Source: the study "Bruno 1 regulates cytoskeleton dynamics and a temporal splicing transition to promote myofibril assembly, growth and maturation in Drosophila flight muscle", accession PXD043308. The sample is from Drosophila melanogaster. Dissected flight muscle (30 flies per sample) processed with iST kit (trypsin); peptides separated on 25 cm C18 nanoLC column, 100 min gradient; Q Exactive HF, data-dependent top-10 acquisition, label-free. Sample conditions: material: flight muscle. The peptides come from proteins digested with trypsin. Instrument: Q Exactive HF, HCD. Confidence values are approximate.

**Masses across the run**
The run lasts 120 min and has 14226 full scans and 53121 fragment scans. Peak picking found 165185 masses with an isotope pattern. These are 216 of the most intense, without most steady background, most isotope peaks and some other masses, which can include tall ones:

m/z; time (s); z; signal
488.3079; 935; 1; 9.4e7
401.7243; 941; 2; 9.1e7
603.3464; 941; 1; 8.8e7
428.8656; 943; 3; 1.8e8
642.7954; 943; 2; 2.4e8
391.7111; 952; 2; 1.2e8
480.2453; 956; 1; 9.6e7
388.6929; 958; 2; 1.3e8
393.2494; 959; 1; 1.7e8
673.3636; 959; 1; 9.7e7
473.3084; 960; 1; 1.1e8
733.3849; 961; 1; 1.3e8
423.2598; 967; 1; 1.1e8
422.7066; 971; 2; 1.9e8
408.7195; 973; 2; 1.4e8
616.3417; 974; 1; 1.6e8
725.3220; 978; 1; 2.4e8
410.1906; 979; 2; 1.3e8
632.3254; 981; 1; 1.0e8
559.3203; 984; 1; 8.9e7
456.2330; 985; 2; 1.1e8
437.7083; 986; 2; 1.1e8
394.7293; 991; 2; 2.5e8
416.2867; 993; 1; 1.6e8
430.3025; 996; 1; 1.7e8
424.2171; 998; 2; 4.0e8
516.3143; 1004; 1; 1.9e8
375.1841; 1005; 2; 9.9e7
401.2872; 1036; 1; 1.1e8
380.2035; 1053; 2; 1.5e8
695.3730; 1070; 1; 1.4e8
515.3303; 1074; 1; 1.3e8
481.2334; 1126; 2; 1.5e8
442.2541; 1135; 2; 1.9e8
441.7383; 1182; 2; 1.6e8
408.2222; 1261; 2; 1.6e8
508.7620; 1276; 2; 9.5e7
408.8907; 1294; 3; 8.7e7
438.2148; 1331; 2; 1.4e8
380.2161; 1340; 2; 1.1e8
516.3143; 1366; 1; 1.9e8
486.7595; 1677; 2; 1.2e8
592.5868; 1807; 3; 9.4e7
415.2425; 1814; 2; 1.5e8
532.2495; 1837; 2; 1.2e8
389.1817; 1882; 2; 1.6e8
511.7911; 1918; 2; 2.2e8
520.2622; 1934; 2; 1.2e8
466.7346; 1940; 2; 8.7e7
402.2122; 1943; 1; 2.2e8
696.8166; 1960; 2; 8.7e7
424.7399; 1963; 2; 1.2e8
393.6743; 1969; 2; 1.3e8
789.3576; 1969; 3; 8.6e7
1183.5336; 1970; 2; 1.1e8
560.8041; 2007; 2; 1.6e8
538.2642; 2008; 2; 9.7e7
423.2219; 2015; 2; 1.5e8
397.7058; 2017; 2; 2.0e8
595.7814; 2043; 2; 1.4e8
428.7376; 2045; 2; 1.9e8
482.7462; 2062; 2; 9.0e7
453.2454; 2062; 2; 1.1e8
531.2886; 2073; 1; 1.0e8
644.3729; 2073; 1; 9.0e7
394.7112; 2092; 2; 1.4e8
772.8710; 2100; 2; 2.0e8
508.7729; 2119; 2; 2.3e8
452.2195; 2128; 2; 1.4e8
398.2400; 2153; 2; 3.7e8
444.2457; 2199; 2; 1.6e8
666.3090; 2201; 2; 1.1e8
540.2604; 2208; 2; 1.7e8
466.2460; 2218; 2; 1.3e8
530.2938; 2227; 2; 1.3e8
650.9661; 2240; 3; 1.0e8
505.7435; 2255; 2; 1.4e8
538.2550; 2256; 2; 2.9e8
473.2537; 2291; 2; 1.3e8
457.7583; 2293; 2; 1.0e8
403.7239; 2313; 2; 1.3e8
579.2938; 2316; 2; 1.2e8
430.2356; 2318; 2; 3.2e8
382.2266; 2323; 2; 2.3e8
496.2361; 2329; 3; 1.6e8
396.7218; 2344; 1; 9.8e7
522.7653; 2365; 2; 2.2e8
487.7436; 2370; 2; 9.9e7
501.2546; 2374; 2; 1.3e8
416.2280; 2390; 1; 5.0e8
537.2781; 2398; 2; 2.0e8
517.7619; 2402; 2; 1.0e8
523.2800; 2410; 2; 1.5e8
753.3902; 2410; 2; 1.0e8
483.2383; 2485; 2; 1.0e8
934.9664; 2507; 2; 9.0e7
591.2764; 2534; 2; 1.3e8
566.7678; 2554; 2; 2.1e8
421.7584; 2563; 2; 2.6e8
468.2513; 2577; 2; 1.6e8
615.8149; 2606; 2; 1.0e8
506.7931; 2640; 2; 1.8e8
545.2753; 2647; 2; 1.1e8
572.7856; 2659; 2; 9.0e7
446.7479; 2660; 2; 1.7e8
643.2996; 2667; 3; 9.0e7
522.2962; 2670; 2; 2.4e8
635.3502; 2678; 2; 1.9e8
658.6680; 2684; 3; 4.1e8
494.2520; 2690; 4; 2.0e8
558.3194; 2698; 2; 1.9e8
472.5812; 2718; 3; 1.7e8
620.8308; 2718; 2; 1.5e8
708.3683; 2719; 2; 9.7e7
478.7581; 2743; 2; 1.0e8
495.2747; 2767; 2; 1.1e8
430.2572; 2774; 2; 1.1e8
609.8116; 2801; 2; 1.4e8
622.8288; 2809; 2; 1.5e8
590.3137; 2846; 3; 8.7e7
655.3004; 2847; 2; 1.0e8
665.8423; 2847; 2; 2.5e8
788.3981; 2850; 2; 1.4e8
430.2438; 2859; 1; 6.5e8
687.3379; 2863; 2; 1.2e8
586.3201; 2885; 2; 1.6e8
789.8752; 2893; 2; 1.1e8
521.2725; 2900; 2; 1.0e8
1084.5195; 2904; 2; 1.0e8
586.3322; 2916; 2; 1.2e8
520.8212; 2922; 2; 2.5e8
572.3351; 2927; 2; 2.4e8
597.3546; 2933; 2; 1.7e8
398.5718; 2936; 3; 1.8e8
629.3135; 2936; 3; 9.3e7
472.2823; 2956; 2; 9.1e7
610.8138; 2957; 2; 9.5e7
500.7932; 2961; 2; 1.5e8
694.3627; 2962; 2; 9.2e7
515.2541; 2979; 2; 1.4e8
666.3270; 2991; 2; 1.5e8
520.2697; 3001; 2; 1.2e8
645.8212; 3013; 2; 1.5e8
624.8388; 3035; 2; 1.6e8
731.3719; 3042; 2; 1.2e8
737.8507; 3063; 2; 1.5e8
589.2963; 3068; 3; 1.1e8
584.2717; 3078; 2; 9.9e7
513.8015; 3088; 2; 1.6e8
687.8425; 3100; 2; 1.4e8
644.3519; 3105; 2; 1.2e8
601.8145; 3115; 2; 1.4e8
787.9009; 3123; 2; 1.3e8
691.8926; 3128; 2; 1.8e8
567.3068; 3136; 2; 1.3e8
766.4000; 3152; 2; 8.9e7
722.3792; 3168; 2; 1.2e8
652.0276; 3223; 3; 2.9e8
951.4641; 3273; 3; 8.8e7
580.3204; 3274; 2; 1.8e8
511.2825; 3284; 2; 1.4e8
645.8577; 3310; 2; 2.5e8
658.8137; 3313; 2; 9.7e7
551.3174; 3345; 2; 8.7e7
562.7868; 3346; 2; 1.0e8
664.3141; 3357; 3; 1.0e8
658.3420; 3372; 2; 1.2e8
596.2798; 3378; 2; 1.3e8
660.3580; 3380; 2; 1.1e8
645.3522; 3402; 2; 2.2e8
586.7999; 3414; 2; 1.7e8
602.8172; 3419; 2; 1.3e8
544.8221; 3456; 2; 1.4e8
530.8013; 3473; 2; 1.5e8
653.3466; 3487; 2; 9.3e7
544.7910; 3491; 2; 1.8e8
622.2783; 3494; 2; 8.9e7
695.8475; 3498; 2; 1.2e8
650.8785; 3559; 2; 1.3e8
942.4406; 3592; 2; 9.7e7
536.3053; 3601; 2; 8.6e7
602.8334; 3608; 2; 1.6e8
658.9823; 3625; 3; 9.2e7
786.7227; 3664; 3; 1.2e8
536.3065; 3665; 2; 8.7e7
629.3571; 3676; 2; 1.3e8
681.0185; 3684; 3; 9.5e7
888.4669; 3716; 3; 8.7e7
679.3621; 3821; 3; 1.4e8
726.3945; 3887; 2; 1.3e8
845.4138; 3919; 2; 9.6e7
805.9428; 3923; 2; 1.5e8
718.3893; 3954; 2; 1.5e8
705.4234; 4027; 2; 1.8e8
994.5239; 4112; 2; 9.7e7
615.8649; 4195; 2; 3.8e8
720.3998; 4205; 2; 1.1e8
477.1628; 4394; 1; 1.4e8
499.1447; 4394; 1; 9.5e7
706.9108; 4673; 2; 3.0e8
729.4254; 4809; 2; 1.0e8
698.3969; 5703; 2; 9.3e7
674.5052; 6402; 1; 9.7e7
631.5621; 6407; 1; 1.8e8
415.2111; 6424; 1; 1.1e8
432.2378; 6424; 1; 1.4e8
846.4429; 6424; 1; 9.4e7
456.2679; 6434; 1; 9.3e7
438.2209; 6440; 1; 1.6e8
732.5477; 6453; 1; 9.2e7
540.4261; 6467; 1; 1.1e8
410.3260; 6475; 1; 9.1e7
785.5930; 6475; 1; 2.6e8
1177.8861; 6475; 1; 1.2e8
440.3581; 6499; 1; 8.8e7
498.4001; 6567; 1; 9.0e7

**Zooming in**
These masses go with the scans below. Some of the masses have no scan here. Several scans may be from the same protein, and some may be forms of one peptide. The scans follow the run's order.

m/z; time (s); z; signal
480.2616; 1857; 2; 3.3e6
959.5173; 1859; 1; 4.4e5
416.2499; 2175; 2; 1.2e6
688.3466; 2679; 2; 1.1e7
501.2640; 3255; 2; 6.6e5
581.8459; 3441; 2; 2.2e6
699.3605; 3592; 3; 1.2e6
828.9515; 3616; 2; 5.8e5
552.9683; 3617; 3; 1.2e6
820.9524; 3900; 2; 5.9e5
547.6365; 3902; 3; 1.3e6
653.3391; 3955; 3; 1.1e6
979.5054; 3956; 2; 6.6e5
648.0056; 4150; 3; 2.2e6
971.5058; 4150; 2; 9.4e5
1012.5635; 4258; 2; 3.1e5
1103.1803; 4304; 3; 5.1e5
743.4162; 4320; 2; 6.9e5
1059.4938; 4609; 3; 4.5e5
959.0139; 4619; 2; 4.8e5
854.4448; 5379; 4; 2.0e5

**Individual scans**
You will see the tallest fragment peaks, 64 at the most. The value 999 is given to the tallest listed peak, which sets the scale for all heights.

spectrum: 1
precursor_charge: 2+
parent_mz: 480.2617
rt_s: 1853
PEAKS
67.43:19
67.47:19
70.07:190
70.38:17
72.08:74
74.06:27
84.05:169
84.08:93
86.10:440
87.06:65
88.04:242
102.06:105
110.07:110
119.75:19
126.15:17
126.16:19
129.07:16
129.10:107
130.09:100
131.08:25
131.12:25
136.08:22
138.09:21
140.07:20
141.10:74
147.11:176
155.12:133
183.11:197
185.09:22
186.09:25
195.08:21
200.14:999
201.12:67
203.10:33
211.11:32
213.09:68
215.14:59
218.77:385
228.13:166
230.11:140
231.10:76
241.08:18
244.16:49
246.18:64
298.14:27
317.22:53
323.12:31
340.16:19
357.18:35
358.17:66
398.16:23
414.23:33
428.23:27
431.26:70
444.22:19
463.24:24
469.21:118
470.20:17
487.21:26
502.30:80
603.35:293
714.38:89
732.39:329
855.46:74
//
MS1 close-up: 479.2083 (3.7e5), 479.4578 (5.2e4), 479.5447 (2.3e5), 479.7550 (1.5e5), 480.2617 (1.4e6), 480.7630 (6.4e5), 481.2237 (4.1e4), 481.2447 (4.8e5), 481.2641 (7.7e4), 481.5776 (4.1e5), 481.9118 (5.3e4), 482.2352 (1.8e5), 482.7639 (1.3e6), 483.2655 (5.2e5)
Top candidate: NLETANAVK
Chance of being right: 99%
Source protein: LD11952p (CG7675-RB, D0IQ98)
Assigned peaks: 147.11 -> y1; 246.18 -> y2; 317.22 -> y3; 431.26 -> y4; 502.30 -> y5; 603.35 -> y6; 732.39 -> y7; 228.13 -> b2; 357.18 -> b3; 129.10 -> y1-H2O; 130.09 -> y1-NH3; 414.23 -> y4-NH3; 714.38 -> y7-H2O; 211.11 -> b2-NH3; 87.06 -> a1; 200.14 -> a2; 186.09 -> internal AN; 203.10 -> internal ET-CO; 213.09 -> internal ET-H2O; 231.10 -> internal ET; 358.17 -> internal TANA; 72.08 -> imm V; 74.06 -> imm T; 84.05 -> imm E-H2O; 84.08 -> imm K-NH3; 86.10 -> imm L/I; 102.06 -> imm E

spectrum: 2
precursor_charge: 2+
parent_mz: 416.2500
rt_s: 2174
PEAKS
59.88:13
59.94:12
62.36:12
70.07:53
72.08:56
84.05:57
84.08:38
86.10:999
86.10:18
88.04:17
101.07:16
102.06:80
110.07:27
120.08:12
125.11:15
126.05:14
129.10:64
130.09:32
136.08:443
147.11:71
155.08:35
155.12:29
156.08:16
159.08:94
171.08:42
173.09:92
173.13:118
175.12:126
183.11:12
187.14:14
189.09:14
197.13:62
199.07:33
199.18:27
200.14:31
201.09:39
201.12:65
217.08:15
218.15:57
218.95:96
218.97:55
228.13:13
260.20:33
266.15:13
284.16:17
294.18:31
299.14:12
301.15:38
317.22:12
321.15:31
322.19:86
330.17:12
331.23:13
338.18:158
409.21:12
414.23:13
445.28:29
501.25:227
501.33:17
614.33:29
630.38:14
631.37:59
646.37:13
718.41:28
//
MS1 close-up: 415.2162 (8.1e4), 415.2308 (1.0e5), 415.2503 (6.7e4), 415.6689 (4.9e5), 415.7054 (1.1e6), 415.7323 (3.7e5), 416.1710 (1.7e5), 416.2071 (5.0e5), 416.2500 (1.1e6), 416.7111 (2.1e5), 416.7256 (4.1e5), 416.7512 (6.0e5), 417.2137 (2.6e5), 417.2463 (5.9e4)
Top candidate: LSSVNLAK
Chance of being right: 99%
Source protein: LD11952p (CG7675-RB, D0IQ98)
Assigned peaks: 147.11 -> y1; 218.15 -> y2; 331.23 -> y3; 445.28 -> y4; 631.37 -> y6; 718.41 -> y7; 201.12 -> b2; 129.10 -> y1-H2O; 130.09 -> y1-NH3; 200.14 -> y2-H2O; 183.11 -> b2-H2O; 173.13 -> a2; 301.15 -> internal SVN; 414.23 -> internal SVNL; 72.08 -> imm V; 84.08 -> imm K-NH3; 86.10 -> imm L/I

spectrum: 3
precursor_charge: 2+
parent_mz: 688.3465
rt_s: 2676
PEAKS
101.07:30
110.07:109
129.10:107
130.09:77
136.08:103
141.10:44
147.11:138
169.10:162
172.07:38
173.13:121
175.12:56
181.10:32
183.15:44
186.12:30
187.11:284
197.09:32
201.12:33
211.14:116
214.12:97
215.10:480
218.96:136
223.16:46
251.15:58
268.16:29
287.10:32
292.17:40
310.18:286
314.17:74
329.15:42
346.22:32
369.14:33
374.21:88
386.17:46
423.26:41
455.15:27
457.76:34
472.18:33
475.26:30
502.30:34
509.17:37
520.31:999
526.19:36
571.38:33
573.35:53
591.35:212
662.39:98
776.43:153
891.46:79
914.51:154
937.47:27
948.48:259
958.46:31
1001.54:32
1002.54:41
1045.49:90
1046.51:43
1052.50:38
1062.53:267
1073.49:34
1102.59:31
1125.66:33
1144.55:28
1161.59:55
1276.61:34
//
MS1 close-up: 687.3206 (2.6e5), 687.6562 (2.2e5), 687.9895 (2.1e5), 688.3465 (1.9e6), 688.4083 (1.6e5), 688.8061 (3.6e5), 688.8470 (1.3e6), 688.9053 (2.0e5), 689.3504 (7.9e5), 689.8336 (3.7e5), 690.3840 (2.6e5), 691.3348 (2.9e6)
Top candidate: VDVNGDNAAPLYK
Chance of being right: 99%
Source protein: Glutathione peroxidase (CG12013, Q86NS7)
Assigned peaks: 147.11 -> y1; 310.18 -> y2; 423.26 -> y3; 520.31 -> y4; 591.35 -> y5; 662.39 -> y6; 776.43 -> y7; 891.46 -> y8; 948.48 -> y9; 1062.53 -> y10; 1161.59 -> y11; 1276.61 -> y12; 215.10 -> b2; 314.17 -> b3; 129.10 -> y1-H2O; 130.09 -> y1-NH3; 292.17 -> y2-H2O; 502.30 -> y4-H2O; 1045.49 -> y10-NH3; 197.09 -> b2-H2O; 187.11 -> a2; 141.10 -> internal AP-CO; 169.10 -> internal AP; 172.07 -> internal NG; 183.15 -> internal PL-CO; 186.12 -> internal VN-CO; 211.14 -> internal PL; 214.12 -> internal VN; 287.10 -> internal NGD; 329.15 -> internal DVN; 374.21 -> internal PLY; 386.17 -> internal DVNG; 136.08 -> imm Y

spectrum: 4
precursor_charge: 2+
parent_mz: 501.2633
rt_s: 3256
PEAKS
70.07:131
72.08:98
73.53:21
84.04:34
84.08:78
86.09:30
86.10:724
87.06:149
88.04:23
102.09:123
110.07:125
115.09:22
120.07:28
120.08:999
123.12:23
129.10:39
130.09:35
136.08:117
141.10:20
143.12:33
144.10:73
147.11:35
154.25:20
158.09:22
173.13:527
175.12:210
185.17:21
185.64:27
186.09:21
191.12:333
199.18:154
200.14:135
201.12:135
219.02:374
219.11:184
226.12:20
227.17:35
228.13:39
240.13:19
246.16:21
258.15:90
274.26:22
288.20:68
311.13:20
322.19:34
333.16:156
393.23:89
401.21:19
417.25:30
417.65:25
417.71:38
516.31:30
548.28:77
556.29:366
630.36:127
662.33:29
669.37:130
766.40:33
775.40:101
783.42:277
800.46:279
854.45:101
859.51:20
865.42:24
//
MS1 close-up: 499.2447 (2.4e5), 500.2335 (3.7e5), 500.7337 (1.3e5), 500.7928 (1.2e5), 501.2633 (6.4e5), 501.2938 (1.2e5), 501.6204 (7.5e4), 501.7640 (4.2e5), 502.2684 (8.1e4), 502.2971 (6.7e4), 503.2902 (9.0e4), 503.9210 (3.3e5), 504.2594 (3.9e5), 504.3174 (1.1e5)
Top candidate: FANIYFAR
Chance of being right: 99%
Source protein: LD11952p (CG7675-RB, D0IQ98)
Assigned peaks: 175.12 -> y1; 246.16 -> y2; 393.23 -> y3; 556.29 -> y4; 669.37 -> y5; 783.42 -> y6; 854.45 -> y7; 219.11 -> b2; 333.16 -> b3; 158.09 -> y1-NH3; 766.40 -> y6-NH3; 191.12 -> a2; 186.09 -> internal AN; 200.14 -> internal NI-CO; 228.13 -> internal NI; 86.10 -> imm L/I; 87.06 -> imm N; 120.08 -> imm F; 136.08 -> imm Y
Probable second peptide in the scan: SLGLNVELR/2 at m/z 500.79, with 201.12 -> b2; 258.15 -> b3; 288.20 -> y2; 417.25 -> y3; 630.36 -> y5; 800.46 -> y7

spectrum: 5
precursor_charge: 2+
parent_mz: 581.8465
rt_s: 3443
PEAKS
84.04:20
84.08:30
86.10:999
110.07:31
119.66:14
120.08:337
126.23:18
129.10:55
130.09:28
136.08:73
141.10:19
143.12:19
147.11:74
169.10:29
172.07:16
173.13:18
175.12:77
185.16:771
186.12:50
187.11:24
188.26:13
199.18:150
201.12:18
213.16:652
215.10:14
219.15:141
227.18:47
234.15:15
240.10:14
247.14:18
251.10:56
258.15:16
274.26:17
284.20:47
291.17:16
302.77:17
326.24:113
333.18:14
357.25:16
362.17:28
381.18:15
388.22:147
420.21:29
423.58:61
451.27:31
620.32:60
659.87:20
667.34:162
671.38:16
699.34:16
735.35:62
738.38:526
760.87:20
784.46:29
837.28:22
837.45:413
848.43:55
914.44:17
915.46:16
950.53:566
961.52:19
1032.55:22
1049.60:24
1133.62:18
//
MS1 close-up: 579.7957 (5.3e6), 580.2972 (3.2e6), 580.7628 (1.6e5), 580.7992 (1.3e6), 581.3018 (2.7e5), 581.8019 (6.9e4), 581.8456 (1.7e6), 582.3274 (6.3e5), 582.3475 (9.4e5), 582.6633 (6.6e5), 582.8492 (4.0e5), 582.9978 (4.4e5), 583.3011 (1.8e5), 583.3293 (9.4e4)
Top candidate: IVIVASELYR
Chance of being right: 99%
Source protein: LD11952p (CG7675-RB, D0IQ98)
Assigned peaks: 175.12 -> y1; 451.27 -> y3; 667.34 -> y5; 738.38 -> y6; 837.45 -> y7; 950.53 -> y8; 1049.60 -> y9; 213.16 -> b2; 326.24 -> b3; 185.16 -> a2; 284.20 -> internal IVA; 84.04 -> imm E-H2O; 86.10 -> imm L/I; 136.08 -> imm Y

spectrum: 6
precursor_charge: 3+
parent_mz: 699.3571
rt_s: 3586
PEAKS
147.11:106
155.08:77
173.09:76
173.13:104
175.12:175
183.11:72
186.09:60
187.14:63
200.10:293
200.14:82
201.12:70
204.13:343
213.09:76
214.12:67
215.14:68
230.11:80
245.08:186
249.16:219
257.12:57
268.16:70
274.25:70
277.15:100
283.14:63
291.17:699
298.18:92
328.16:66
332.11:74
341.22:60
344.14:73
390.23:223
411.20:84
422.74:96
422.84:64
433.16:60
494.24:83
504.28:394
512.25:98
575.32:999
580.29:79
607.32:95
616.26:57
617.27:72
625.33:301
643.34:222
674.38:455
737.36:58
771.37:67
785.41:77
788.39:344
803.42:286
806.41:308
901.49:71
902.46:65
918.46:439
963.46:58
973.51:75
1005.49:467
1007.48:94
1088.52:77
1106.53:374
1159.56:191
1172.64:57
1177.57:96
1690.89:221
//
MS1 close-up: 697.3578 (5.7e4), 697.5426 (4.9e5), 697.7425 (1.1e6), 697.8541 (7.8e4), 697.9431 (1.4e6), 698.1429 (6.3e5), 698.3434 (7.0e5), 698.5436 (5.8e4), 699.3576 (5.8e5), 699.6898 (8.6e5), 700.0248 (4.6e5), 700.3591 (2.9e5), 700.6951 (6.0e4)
Top candidate: AGAQTTIYLATSN[+0.9840]EVANVSGK
Chance of being right: 99%
Source protein: LD11952p (CG7675-RB, D0IQ98)
Assigned peaks: 147.11 -> y1; 204.13 -> y2; 291.17 -> y3; 390.23 -> y4; 504.28 -> y5; 575.32 -> y6; 674.38 -> y7; 803.42 -> y8; 918.46 -> y9; 1005.49 -> y10; 1106.53 -> y11; 1177.57 -> y12; 200.10 -> b3; 328.16 -> b4; 643.34 -> b7; 806.41 -> b8; 785.41 -> y8-H2O; 494.24 -> y10-H2O++; 1088.52 -> y11-H2O; 1159.56 -> y12-H2O; 411.20 -> b5-H2O; 512.25 -> b6-H2O; 625.33 -> b7-H2O; 788.39 -> b8-H2O; 902.46 -> b9-NH3; 973.51 -> b10-NH3; 155.08 -> internal AT-H2O; 173.09 -> internal AT; 186.09 -> internal AN; 187.14 -> internal TI-CO; 214.12 -> internal NV; 215.14 -> internal TI; 230.11 -> internal QT; 245.08 -> internal N[+0.9840]E; 249.16 -> internal IY-CO; 257.12 -> internal GAQ; 277.15 -> internal IY; 332.11 -> internal SN[+0.9840]E; 344.14 -> internal N[+0.9840]EV; 433.16 -> internal TSN[+0.9840]E

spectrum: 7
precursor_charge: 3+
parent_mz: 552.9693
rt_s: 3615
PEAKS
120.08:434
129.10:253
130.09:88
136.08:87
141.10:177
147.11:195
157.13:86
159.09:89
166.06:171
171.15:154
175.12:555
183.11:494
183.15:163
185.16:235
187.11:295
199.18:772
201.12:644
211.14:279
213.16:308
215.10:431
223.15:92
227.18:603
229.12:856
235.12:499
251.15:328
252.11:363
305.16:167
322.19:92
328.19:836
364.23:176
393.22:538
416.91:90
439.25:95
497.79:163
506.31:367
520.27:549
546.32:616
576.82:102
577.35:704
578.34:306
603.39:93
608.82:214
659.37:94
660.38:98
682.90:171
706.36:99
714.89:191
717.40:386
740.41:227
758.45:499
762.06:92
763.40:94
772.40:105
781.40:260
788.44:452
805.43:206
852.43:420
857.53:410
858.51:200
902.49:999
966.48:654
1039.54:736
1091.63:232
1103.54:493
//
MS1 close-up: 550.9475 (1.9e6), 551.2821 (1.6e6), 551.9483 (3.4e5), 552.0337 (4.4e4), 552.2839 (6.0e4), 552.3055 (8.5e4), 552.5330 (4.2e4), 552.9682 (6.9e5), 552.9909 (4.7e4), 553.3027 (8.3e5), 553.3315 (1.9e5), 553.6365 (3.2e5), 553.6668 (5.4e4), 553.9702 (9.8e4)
Top candidate: IDVLIHNAGM[+15.9949]ALAFR
Chance of being right: 99%
Source protein: LD11952p (CG7675-RB, D0IQ98)
Assigned peaks: 175.12 -> y1; 322.19 -> y2; 393.22 -> y3; 506.31 -> y4; 577.35 -> y5; 781.40 -> y7; 852.43 -> y8; 966.48 -> y9; 1103.54 -> y10; 608.82 -> y11++; 714.89 -> y13++; 772.40 -> y14++; 229.12 -> b2; 328.19 -> b3; 305.16 -> y2-NH3; 717.40 -> y7-CH4SO; 902.49 -> y9-CH4SO; 1039.54 -> y10-CH4SO; 576.82 -> y11-CH4SO++; 682.90 -> y13-CH4SO++; 740.41 -> y14-CH4SO++; 763.40 -> y14-H2O++; 788.44 -> b7-NH3; 201.12 -> a2; 364.23 -> internal LIH; 120.08 -> imm F

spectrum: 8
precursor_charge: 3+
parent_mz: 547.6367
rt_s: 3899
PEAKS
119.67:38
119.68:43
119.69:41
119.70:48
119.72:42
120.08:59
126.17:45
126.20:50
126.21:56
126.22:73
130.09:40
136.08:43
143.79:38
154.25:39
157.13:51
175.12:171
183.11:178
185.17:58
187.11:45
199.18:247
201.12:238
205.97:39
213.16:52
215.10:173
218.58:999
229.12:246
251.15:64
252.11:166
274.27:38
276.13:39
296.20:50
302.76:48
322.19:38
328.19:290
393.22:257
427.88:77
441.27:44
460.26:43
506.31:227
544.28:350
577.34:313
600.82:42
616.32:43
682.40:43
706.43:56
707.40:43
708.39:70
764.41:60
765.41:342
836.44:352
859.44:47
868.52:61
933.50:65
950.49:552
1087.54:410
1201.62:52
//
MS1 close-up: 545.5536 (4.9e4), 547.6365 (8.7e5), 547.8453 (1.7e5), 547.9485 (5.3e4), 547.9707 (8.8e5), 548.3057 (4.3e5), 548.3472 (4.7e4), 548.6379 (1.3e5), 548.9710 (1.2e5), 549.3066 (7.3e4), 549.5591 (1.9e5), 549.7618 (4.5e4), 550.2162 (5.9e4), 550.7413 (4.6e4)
Relative to scan 7, the neutral mass is about 16.00 Da lighter. Shared peaks include scan 7's b2, b3, y1, y2, y3, y4 and y5. Shifted by that mass, divided by the ion's charge: scan 7's y7 to 765.41, y8 to 836.44, y9 to 950.49, y10 to 1087.54, y11++ to 600.82.
Top candidate: IDVLIHNAGMALAFR
Chance of being right: 99%
Source protein: LD11952p (CG7675-RB, D0IQ98)
Assigned peaks: 175.12 -> y1; 322.19 -> y2; 393.22 -> y3; 506.31 -> y4; 577.34 -> y5; 708.39 -> y6; 765.41 -> y7; 836.44 -> y8; 950.49 -> y9; 1087.54 -> y10; 544.28 -> y10++; 600.82 -> y11++; 764.41 -> y14++; 229.12 -> b2; 328.19 -> b3; 441.27 -> b4; 201.12 -> a2; 185.17 -> internal VL-CO; 187.11 -> internal DV-CO; 213.16 -> internal VL; 215.10 -> internal DV; 251.15 -> internal IH; 252.11 -> internal HN; 120.08 -> imm F

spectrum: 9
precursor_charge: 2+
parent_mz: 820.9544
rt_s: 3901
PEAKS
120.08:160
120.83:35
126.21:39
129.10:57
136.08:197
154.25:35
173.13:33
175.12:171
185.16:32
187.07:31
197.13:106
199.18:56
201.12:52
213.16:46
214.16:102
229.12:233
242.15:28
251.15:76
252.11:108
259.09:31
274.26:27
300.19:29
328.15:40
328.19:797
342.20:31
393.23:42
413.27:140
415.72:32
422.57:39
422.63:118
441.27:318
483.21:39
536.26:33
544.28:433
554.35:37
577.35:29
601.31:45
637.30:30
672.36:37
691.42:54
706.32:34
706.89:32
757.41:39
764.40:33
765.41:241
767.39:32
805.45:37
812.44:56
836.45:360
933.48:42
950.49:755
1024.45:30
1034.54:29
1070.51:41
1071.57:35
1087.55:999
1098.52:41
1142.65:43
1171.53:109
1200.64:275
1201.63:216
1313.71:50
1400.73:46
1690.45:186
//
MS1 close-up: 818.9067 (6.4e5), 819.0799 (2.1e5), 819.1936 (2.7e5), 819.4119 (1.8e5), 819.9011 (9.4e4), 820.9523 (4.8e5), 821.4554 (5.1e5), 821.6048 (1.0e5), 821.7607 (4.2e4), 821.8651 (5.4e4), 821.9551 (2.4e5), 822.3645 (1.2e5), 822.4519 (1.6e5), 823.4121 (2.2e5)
The same neutral mass as scan 8, at another charge and at about the same time. Shared peaks include scan 8's y3, y5, y7, y8, y9, y10, y10++ and y14++.
Top candidate: IDVLIHNAGMALAFR
Chance of being right: 99%
Source protein: LD11952p (CG7675-RB, D0IQ98)
Assigned peaks: 175.12 -> y1; 393.23 -> y3; 577.35 -> y5; 765.41 -> y7; 836.45 -> y8; 950.49 -> y9; 1087.55 -> y10; 544.28 -> y10++; 1200.64 -> y11; 1313.71 -> y12; 706.89 -> y13++; 764.40 -> y14++; 229.12 -> b2; 328.19 -> b3; 441.27 -> b4; 554.35 -> b5; 691.42 -> b6; 805.45 -> b7; 933.48 -> y9-NH3; 1070.51 -> y10-NH3; 201.12 -> a2; 300.19 -> a3; 413.27 -> a4; 812.44 -> precursor-NH3++; 185.16 -> internal VL-CO; 213.16 -> internal VL; 251.15 -> internal IH; 252.11 -> internal HN; 120.08 -> imm F

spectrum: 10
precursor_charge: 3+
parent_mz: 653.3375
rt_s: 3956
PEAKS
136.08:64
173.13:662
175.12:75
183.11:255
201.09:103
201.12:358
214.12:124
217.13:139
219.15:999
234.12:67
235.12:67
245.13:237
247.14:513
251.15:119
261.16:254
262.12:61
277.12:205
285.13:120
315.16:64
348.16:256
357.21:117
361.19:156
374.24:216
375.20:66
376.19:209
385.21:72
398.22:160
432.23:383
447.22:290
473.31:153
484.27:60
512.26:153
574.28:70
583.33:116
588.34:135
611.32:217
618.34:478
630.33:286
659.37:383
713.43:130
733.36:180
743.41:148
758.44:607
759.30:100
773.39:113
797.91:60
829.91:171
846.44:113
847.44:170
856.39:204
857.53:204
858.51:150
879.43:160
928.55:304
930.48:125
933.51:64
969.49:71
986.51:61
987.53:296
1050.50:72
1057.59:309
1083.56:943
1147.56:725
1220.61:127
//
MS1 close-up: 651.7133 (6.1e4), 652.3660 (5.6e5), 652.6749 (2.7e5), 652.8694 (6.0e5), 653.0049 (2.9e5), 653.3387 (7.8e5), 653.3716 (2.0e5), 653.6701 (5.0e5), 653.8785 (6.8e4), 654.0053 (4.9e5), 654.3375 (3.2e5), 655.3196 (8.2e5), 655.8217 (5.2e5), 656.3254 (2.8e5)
Top candidate: VTVNFLHPGM[+15.9949]IDSGIWR
Chance of being right: 99%
Source protein: LD11952p (CG7675-RB, D0IQ98)
Assigned peaks: 175.12 -> y1; 618.34 -> y5; 733.36 -> y6; 846.44 -> y7; 1050.50 -> y9; 1147.56 -> y10; 574.28 -> y10++; 829.91 -> y14++; 879.43 -> y15++; 201.12 -> b2; 986.51 -> y9-CH4SO; 1083.56 -> y10-CH4SO; 1220.61 -> y11-CH4SO; 797.91 -> y14-CH4SO++; 847.44 -> y15-CH4SO++; 183.11 -> b2-H2O; 173.13 -> a2; 315.16 -> internal TVN; 361.19 -> internal VNF; 375.20 -> internal NFL; 398.22 -> internal FLH; 512.26 -> internal NFLH

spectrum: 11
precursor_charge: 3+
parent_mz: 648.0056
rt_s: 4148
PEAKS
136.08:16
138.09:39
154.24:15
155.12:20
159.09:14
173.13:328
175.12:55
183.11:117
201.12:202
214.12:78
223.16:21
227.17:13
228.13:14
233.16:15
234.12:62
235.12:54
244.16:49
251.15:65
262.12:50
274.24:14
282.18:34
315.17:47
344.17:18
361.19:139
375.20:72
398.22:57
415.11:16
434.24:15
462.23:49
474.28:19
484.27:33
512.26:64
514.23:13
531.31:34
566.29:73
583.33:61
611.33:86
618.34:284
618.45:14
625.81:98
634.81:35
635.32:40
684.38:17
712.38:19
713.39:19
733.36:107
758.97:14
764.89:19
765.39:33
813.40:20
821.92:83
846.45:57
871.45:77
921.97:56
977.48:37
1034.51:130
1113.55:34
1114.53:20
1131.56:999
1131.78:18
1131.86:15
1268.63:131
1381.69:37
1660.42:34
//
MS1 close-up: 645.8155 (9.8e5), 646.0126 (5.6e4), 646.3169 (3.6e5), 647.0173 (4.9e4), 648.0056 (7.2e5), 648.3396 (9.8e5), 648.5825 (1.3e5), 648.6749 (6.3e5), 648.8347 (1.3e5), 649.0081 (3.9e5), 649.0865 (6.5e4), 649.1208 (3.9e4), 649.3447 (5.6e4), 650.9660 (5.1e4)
Compared with scan 10, the neutral mass is about 16.00 Da lighter. The peaks in common include scan 10's b2, y1, y5, y6 and y7. Moved by the same mass, divided by the ion's charge: that scan's y9 to 1034.51, y10 to 1131.56, y10++ to 566.29, y14++ to 821.92, y15++ to 871.45.
Top candidate: VTVNFLHPGMIDSGIWR
Chance of being right: 99%
Source protein: LD11952p (CG7675-RB, D0IQ98)
Assigned peaks: 175.12 -> y1; 474.28 -> y3; 531.31 -> y4; 618.34 -> y5; 733.36 -> y6; 846.45 -> y7; 977.48 -> y8; 1034.51 -> y9; 1131.56 -> y10; 566.29 -> y10++; 1268.63 -> y11; 634.81 -> y11++; 1381.69 -> y12; 764.89 -> y13++; 821.92 -> y14++; 871.45 -> y15++; 921.97 -> y16++; 201.12 -> b2; 344.17 -> y2-NH3; 1113.55 -> y10-H2O; 1114.53 -> y10-NH3; 625.81 -> y11-H2O++; 813.40 -> y14-NH3++; 183.11 -> b2-H2O; 282.18 -> b3-H2O; 173.13 -> a2; 214.12 -> internal VN; 223.16 -> internal LH-CO; 234.12 -> internal NF-CO; 235.12 -> internal HP; 251.15 -> internal LH; 262.12 -> internal NF; 315.17 -> internal TVN; 361.19 -> internal VNF; 375.20 -> internal NFL; 398.22 -> internal FLH; 462.23 -> internal TVNF; 512.26 -> internal NFLH; 514.23 -> internal PGMID; 159.09 -> imm W; 635.32 -> y11++ 13C; 765.39 -> y13++ 13C

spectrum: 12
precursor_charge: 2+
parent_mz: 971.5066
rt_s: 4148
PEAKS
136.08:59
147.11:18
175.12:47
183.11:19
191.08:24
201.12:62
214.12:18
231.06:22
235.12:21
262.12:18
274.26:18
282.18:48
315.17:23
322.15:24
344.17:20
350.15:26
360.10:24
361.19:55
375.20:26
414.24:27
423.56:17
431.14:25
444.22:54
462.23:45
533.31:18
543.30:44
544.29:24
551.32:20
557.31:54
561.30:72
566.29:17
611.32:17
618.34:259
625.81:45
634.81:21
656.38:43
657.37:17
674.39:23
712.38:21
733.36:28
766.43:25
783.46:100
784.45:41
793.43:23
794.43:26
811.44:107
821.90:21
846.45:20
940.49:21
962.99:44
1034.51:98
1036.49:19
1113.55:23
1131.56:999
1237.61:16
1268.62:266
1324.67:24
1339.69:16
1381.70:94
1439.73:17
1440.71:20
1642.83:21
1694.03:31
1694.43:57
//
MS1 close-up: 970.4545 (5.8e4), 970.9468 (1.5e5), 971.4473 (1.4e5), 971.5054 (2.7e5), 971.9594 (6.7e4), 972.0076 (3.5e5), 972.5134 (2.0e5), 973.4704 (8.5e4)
The same neutral mass as scan 11, in a different charge state and at about the same time. Shared peaks include scan 11's y7, y9, y10, y10++, y11, y11++, y12 and y14++.
Top candidate: VTVNFLHPGMIDSGIWR
Chance of being right: 99%
Source protein: LD11952p (CG7675-RB, D0IQ98)
Assigned peaks: 175.12 -> y1; 618.34 -> y5; 733.36 -> y6; 846.45 -> y7; 1034.51 -> y9; 1131.56 -> y10; 566.29 -> y10++; 1268.62 -> y11; 634.81 -> y11++; 1381.70 -> y12; 1642.83 -> y14; 821.90 -> y14++; 201.12 -> b2; 414.24 -> b4; 561.30 -> b5; 674.39 -> b6; 811.44 -> b7; 1324.67 -> b12; 344.17 -> y2-NH3; 1113.55 -> y10-H2O; 625.81 -> y11-H2O++; 183.11 -> b2-H2O; 282.18 -> b3-H2O; 543.30 -> b5-H2O; 656.38 -> b6-H2O; 657.37 -> b6-NH3; 793.43 -> b7-H2O; 533.31 -> a5; 962.99 -> precursor-NH3++; 214.12 -> internal VN; 235.12 -> internal HP; 262.12 -> internal NF; 315.17 -> internal TVN; 361.19 -> internal VNF; 375.20 -> internal NFL; 444.22 -> internal SGIW; 462.23 -> internal TVNF

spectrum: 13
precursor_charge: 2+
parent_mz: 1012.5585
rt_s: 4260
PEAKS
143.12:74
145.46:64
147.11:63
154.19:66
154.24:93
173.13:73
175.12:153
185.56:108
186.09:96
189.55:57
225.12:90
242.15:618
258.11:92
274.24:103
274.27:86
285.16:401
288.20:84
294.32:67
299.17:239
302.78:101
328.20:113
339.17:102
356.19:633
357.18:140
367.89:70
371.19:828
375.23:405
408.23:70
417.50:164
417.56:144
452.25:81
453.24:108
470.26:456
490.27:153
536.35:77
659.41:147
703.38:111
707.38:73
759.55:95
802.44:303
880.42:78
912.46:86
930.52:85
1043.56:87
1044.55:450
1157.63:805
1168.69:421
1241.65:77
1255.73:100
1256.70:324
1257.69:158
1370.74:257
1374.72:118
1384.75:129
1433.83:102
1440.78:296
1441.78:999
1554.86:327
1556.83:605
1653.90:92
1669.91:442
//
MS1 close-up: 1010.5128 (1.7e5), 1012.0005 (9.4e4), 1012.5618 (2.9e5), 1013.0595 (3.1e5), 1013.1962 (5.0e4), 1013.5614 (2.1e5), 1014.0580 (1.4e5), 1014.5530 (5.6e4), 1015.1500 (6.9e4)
Top candidate: unassigned
Seems to contain ions of: IQEVIGQVLNQVNVNSLR/2 at m/z 1012.07, with 175.12 -> y1; 242.15 -> b2; 288.20 -> y2; 371.19 -> b3; 375.23 -> y3; 470.26 -> b4; 1043.56 -> y9; 1440.78 -> y13

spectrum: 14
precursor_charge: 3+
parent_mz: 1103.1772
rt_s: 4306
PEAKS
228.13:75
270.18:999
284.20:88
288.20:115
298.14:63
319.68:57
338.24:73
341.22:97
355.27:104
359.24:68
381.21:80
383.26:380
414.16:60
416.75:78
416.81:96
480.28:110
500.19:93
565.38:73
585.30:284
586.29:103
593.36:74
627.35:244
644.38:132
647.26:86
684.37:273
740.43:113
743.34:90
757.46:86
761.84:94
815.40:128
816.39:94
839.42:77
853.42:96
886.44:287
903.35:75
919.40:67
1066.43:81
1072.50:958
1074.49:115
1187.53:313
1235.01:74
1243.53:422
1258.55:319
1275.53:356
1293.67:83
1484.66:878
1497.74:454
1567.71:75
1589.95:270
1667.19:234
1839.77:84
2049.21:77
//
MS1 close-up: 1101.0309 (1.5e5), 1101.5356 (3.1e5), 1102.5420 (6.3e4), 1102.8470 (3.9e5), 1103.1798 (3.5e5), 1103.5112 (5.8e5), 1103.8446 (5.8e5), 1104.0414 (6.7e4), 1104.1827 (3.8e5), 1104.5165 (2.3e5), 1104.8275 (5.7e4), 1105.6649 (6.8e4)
Top candidate: GLVILNFPC[+57.0215]NQFGSQM[+15.9949]PEADGEAMVC[+57.0215]HLR picked at isotope +1
Chance of being right: 85%
Alternatives: another sequence or form [15%]
Source protein: Glutathione peroxidase (CG12013, Q86NS7)
Assigned peaks: 288.20 -> y2; 585.30 -> y4; 684.37 -> y5; 815.40 -> y6; 886.44 -> y7; 1072.50 -> y9; 1187.53 -> y10; 1258.55 -> y11; 1484.66 -> y13; 1275.53 -> y22++; 270.18 -> b3; 383.26 -> b4; 757.46 -> b7; 1243.53 -> y22-CH4SO++; 593.36 -> b6-NH3; 740.43 -> b7-NH3; 355.27 -> a4; 228.13 -> internal LN; 298.14 -> internal PEA; 341.22 -> internal ILN; 500.19 -> internal PC[+57.0215]NQ; 647.26 -> internal PC[+57.0215]NQF

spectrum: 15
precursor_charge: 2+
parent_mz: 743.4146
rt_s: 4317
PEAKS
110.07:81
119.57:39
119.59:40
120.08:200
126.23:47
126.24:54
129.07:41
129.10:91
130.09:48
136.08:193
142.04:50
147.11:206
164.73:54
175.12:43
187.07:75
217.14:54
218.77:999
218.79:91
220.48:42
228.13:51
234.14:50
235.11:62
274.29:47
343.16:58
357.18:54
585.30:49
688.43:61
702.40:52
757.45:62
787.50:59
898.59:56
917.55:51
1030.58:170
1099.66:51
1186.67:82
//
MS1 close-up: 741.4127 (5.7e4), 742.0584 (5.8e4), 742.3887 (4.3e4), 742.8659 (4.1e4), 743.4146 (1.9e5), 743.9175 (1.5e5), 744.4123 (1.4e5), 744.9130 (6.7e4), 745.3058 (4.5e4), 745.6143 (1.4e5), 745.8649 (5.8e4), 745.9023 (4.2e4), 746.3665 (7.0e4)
Top candidate: GELGVNEVLEVISK
Chance of being right: 99%
Source protein: Dymeclin (CG8230, Q7KNA0)
Assigned peaks: 147.11 -> y1; 234.14 -> y2; 688.43 -> y6; 787.50 -> y7; 1030.58 -> y9; 1186.67 -> y11; 187.07 -> b2; 357.18 -> b4; 129.10 -> y1-H2O; 130.09 -> y1-NH3; 343.16 -> internal VNE

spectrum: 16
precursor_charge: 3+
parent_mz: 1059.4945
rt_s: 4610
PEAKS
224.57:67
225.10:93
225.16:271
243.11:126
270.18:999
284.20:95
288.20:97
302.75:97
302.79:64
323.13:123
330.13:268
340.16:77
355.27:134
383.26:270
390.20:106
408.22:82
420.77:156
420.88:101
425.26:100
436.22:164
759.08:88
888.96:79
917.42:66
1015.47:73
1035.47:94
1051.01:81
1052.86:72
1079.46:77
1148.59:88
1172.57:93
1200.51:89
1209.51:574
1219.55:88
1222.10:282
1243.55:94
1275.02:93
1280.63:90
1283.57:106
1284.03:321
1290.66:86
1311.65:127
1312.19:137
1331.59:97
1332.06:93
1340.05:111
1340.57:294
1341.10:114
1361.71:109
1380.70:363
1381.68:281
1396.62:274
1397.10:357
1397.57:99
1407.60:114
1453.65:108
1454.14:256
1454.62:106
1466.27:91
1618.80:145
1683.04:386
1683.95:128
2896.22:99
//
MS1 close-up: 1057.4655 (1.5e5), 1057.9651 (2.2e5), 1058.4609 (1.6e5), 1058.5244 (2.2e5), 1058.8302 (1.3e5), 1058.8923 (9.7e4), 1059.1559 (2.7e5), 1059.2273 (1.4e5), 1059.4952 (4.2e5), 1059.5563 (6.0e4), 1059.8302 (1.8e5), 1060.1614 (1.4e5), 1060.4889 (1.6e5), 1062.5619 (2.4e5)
Top candidate: GLVILNFPCNQFGSQMPEADGEAMVCHLR
Chance of being right: 80%
Alternatives: another sequence or form [20%]
Source protein: Glutathione peroxidase (CG12013, Q86NS7), if the peptide is right
Assigned peaks: 288.20 -> y2; 425.26 -> y3; 1015.47 -> y9; 1284.03 -> y23++; 1341.10 -> y24++; 1454.14 -> y26++; 270.18 -> b3; 383.26 -> b4; 1618.80 -> b15; 1275.02 -> y23-H2O++; 1332.06 -> y24-H2O++; 355.27 -> a4

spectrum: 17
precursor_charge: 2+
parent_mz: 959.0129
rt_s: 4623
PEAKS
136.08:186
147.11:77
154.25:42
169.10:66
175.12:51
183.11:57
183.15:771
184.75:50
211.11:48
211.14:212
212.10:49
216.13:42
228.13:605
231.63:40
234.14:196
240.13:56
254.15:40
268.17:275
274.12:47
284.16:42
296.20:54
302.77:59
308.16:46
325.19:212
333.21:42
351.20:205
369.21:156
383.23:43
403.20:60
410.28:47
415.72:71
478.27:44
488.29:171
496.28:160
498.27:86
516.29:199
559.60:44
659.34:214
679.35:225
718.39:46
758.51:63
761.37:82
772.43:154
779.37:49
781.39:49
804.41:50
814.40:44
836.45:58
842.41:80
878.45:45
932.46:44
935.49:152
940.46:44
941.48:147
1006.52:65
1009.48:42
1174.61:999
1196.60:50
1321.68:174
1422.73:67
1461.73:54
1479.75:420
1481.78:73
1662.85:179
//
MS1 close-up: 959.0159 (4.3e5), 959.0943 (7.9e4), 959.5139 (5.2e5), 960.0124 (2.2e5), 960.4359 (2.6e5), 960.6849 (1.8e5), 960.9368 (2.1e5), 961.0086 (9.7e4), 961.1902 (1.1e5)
Top candidate: LNPIGTFPAAYLYYVSK
Chance of being right: 99%
Source protein: LD11952p (CG7675-RB, D0IQ98)
Assigned peaks: 147.11 -> y1; 234.14 -> y2; 333.21 -> y3; 496.28 -> y4; 659.34 -> y5; 772.43 -> y6; 935.49 -> y7; 1006.52 -> y8; 1174.61 -> y10; 1321.68 -> y11; 1422.73 -> y12; 1479.75 -> y13; 228.13 -> b2; 325.19 -> b3; 216.13 -> y2-H2O; 1461.73 -> y13-H2O; 836.45 -> y15-H2O++; 211.11 -> b2-NH3; 308.16 -> b3-NH3; 478.27 -> b5-NH3; 169.10 -> internal PA; 183.15 -> internal PI-CO; 211.14 -> internal PI; 212.10 -> internal NP; 240.13 -> internal PAA; 268.17 -> internal PIG; 369.21 -> internal PIGT; 403.20 -> internal GTFP; 679.35 -> internal PAAYLY; 136.08 -> imm Y

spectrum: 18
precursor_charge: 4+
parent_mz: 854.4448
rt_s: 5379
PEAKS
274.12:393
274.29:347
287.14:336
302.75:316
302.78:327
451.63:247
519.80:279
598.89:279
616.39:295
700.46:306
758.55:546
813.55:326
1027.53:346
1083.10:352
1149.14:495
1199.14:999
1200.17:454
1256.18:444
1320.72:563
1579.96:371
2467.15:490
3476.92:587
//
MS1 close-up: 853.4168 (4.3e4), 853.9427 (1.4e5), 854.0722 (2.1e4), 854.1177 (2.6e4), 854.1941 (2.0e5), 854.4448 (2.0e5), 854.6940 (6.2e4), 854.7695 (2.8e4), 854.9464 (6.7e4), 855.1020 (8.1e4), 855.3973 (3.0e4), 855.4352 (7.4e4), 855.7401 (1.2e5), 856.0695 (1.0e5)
Top candidate: GQTSEDGVELTMATNHYGPFLLTHLLIDVLK picked at isotope +2
Chance of being right: 60%
Alternatives: another sequence or form [40%]
Source protein: LD11952p (CG7675-RB, D0IQ98), if the peptide is right
Assigned peaks: 700.46 -> y6; 813.55 -> y7; 1083.10 -> y19++; 1199.14 -> y21++; 287.14 -> b3

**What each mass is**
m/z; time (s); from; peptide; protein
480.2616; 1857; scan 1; NLETANAVK; LD11952p (D0IQ98)
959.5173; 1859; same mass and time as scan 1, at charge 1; NLETANAVK; LD11952p (D0IQ98)
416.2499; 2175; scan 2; LSSVNLAK; LD11952p (D0IQ98)
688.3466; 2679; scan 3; VDVNGDNAAPLYK; Glutathione peroxidase (Q86NS7)
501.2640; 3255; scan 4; FANIYFAR; LD11952p (D0IQ98)
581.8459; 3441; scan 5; IVIVASELYR; LD11952p (D0IQ98)
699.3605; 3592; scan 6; AGAQTTIYLATSN[+0.9840]EVANVSGK; LD11952p (D0IQ98)
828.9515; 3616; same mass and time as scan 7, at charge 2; IDVLIHNAGM[+15.9949]ALAFR; LD11952p (D0IQ98)
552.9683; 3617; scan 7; IDVLIHNAGM[+15.9949]ALAFR; LD11952p (D0IQ98)
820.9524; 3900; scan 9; IDVLIHNAGMALAFR; LD11952p (D0IQ98)
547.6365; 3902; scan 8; IDVLIHNAGMALAFR; LD11952p (D0IQ98)
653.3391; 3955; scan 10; VTVNFLHPGM[+15.9949]IDSGIWR; LD11952p (D0IQ98)
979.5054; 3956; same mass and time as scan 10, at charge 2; VTVNFLHPGM[+15.9949]IDSGIWR; LD11952p (D0IQ98)
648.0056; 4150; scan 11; VTVNFLHPGMIDSGIWR; LD11952p (D0IQ98)
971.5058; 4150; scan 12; VTVNFLHPGMIDSGIWR; LD11952p (D0IQ98)
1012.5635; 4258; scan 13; no label; -
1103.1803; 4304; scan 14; GLVILNFPC[+57.0215]NQFGSQM[+15.9949]PEADGEAMVC[+57.0215]HLR picked at isotope +1; Glutathione peroxidase (Q86NS7)
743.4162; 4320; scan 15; GELGVNEVLEVISK; CG8230
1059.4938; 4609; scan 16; GLVILNFPCNQFGSQMPEADGEAMVCHLR (uncertain); Glutathione peroxidase (Q86NS7), if the peptide is right
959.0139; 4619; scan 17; LNPIGTFPAAYLYYVSK; LD11952p (D0IQ98)
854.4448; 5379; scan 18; GQTSEDGVELTMATNHYGPFLLTHLLIDVLK picked at isotope +2 (uncertain); LD11952p (D0IQ98), if the peptide is right

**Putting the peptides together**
- Scans 1, 2, 4, 5, 6, 7, 8, 9, 10, 11, 12 and 17: 8 peptides of LD11952p (CG7675-RB, D0IQ98). These scans cover residues 119-127, 166-180, 218-260, 271-287 and 310-330 of its 370 residues. Scan 18 may belong here too.
- Scans 3 and 14: 2 peptides of Glutathione peroxidase (CG12013, Q86NS7). These scans cover residues 135-163 and 176-188 of its 238 residues. Scan 16 may belong here too.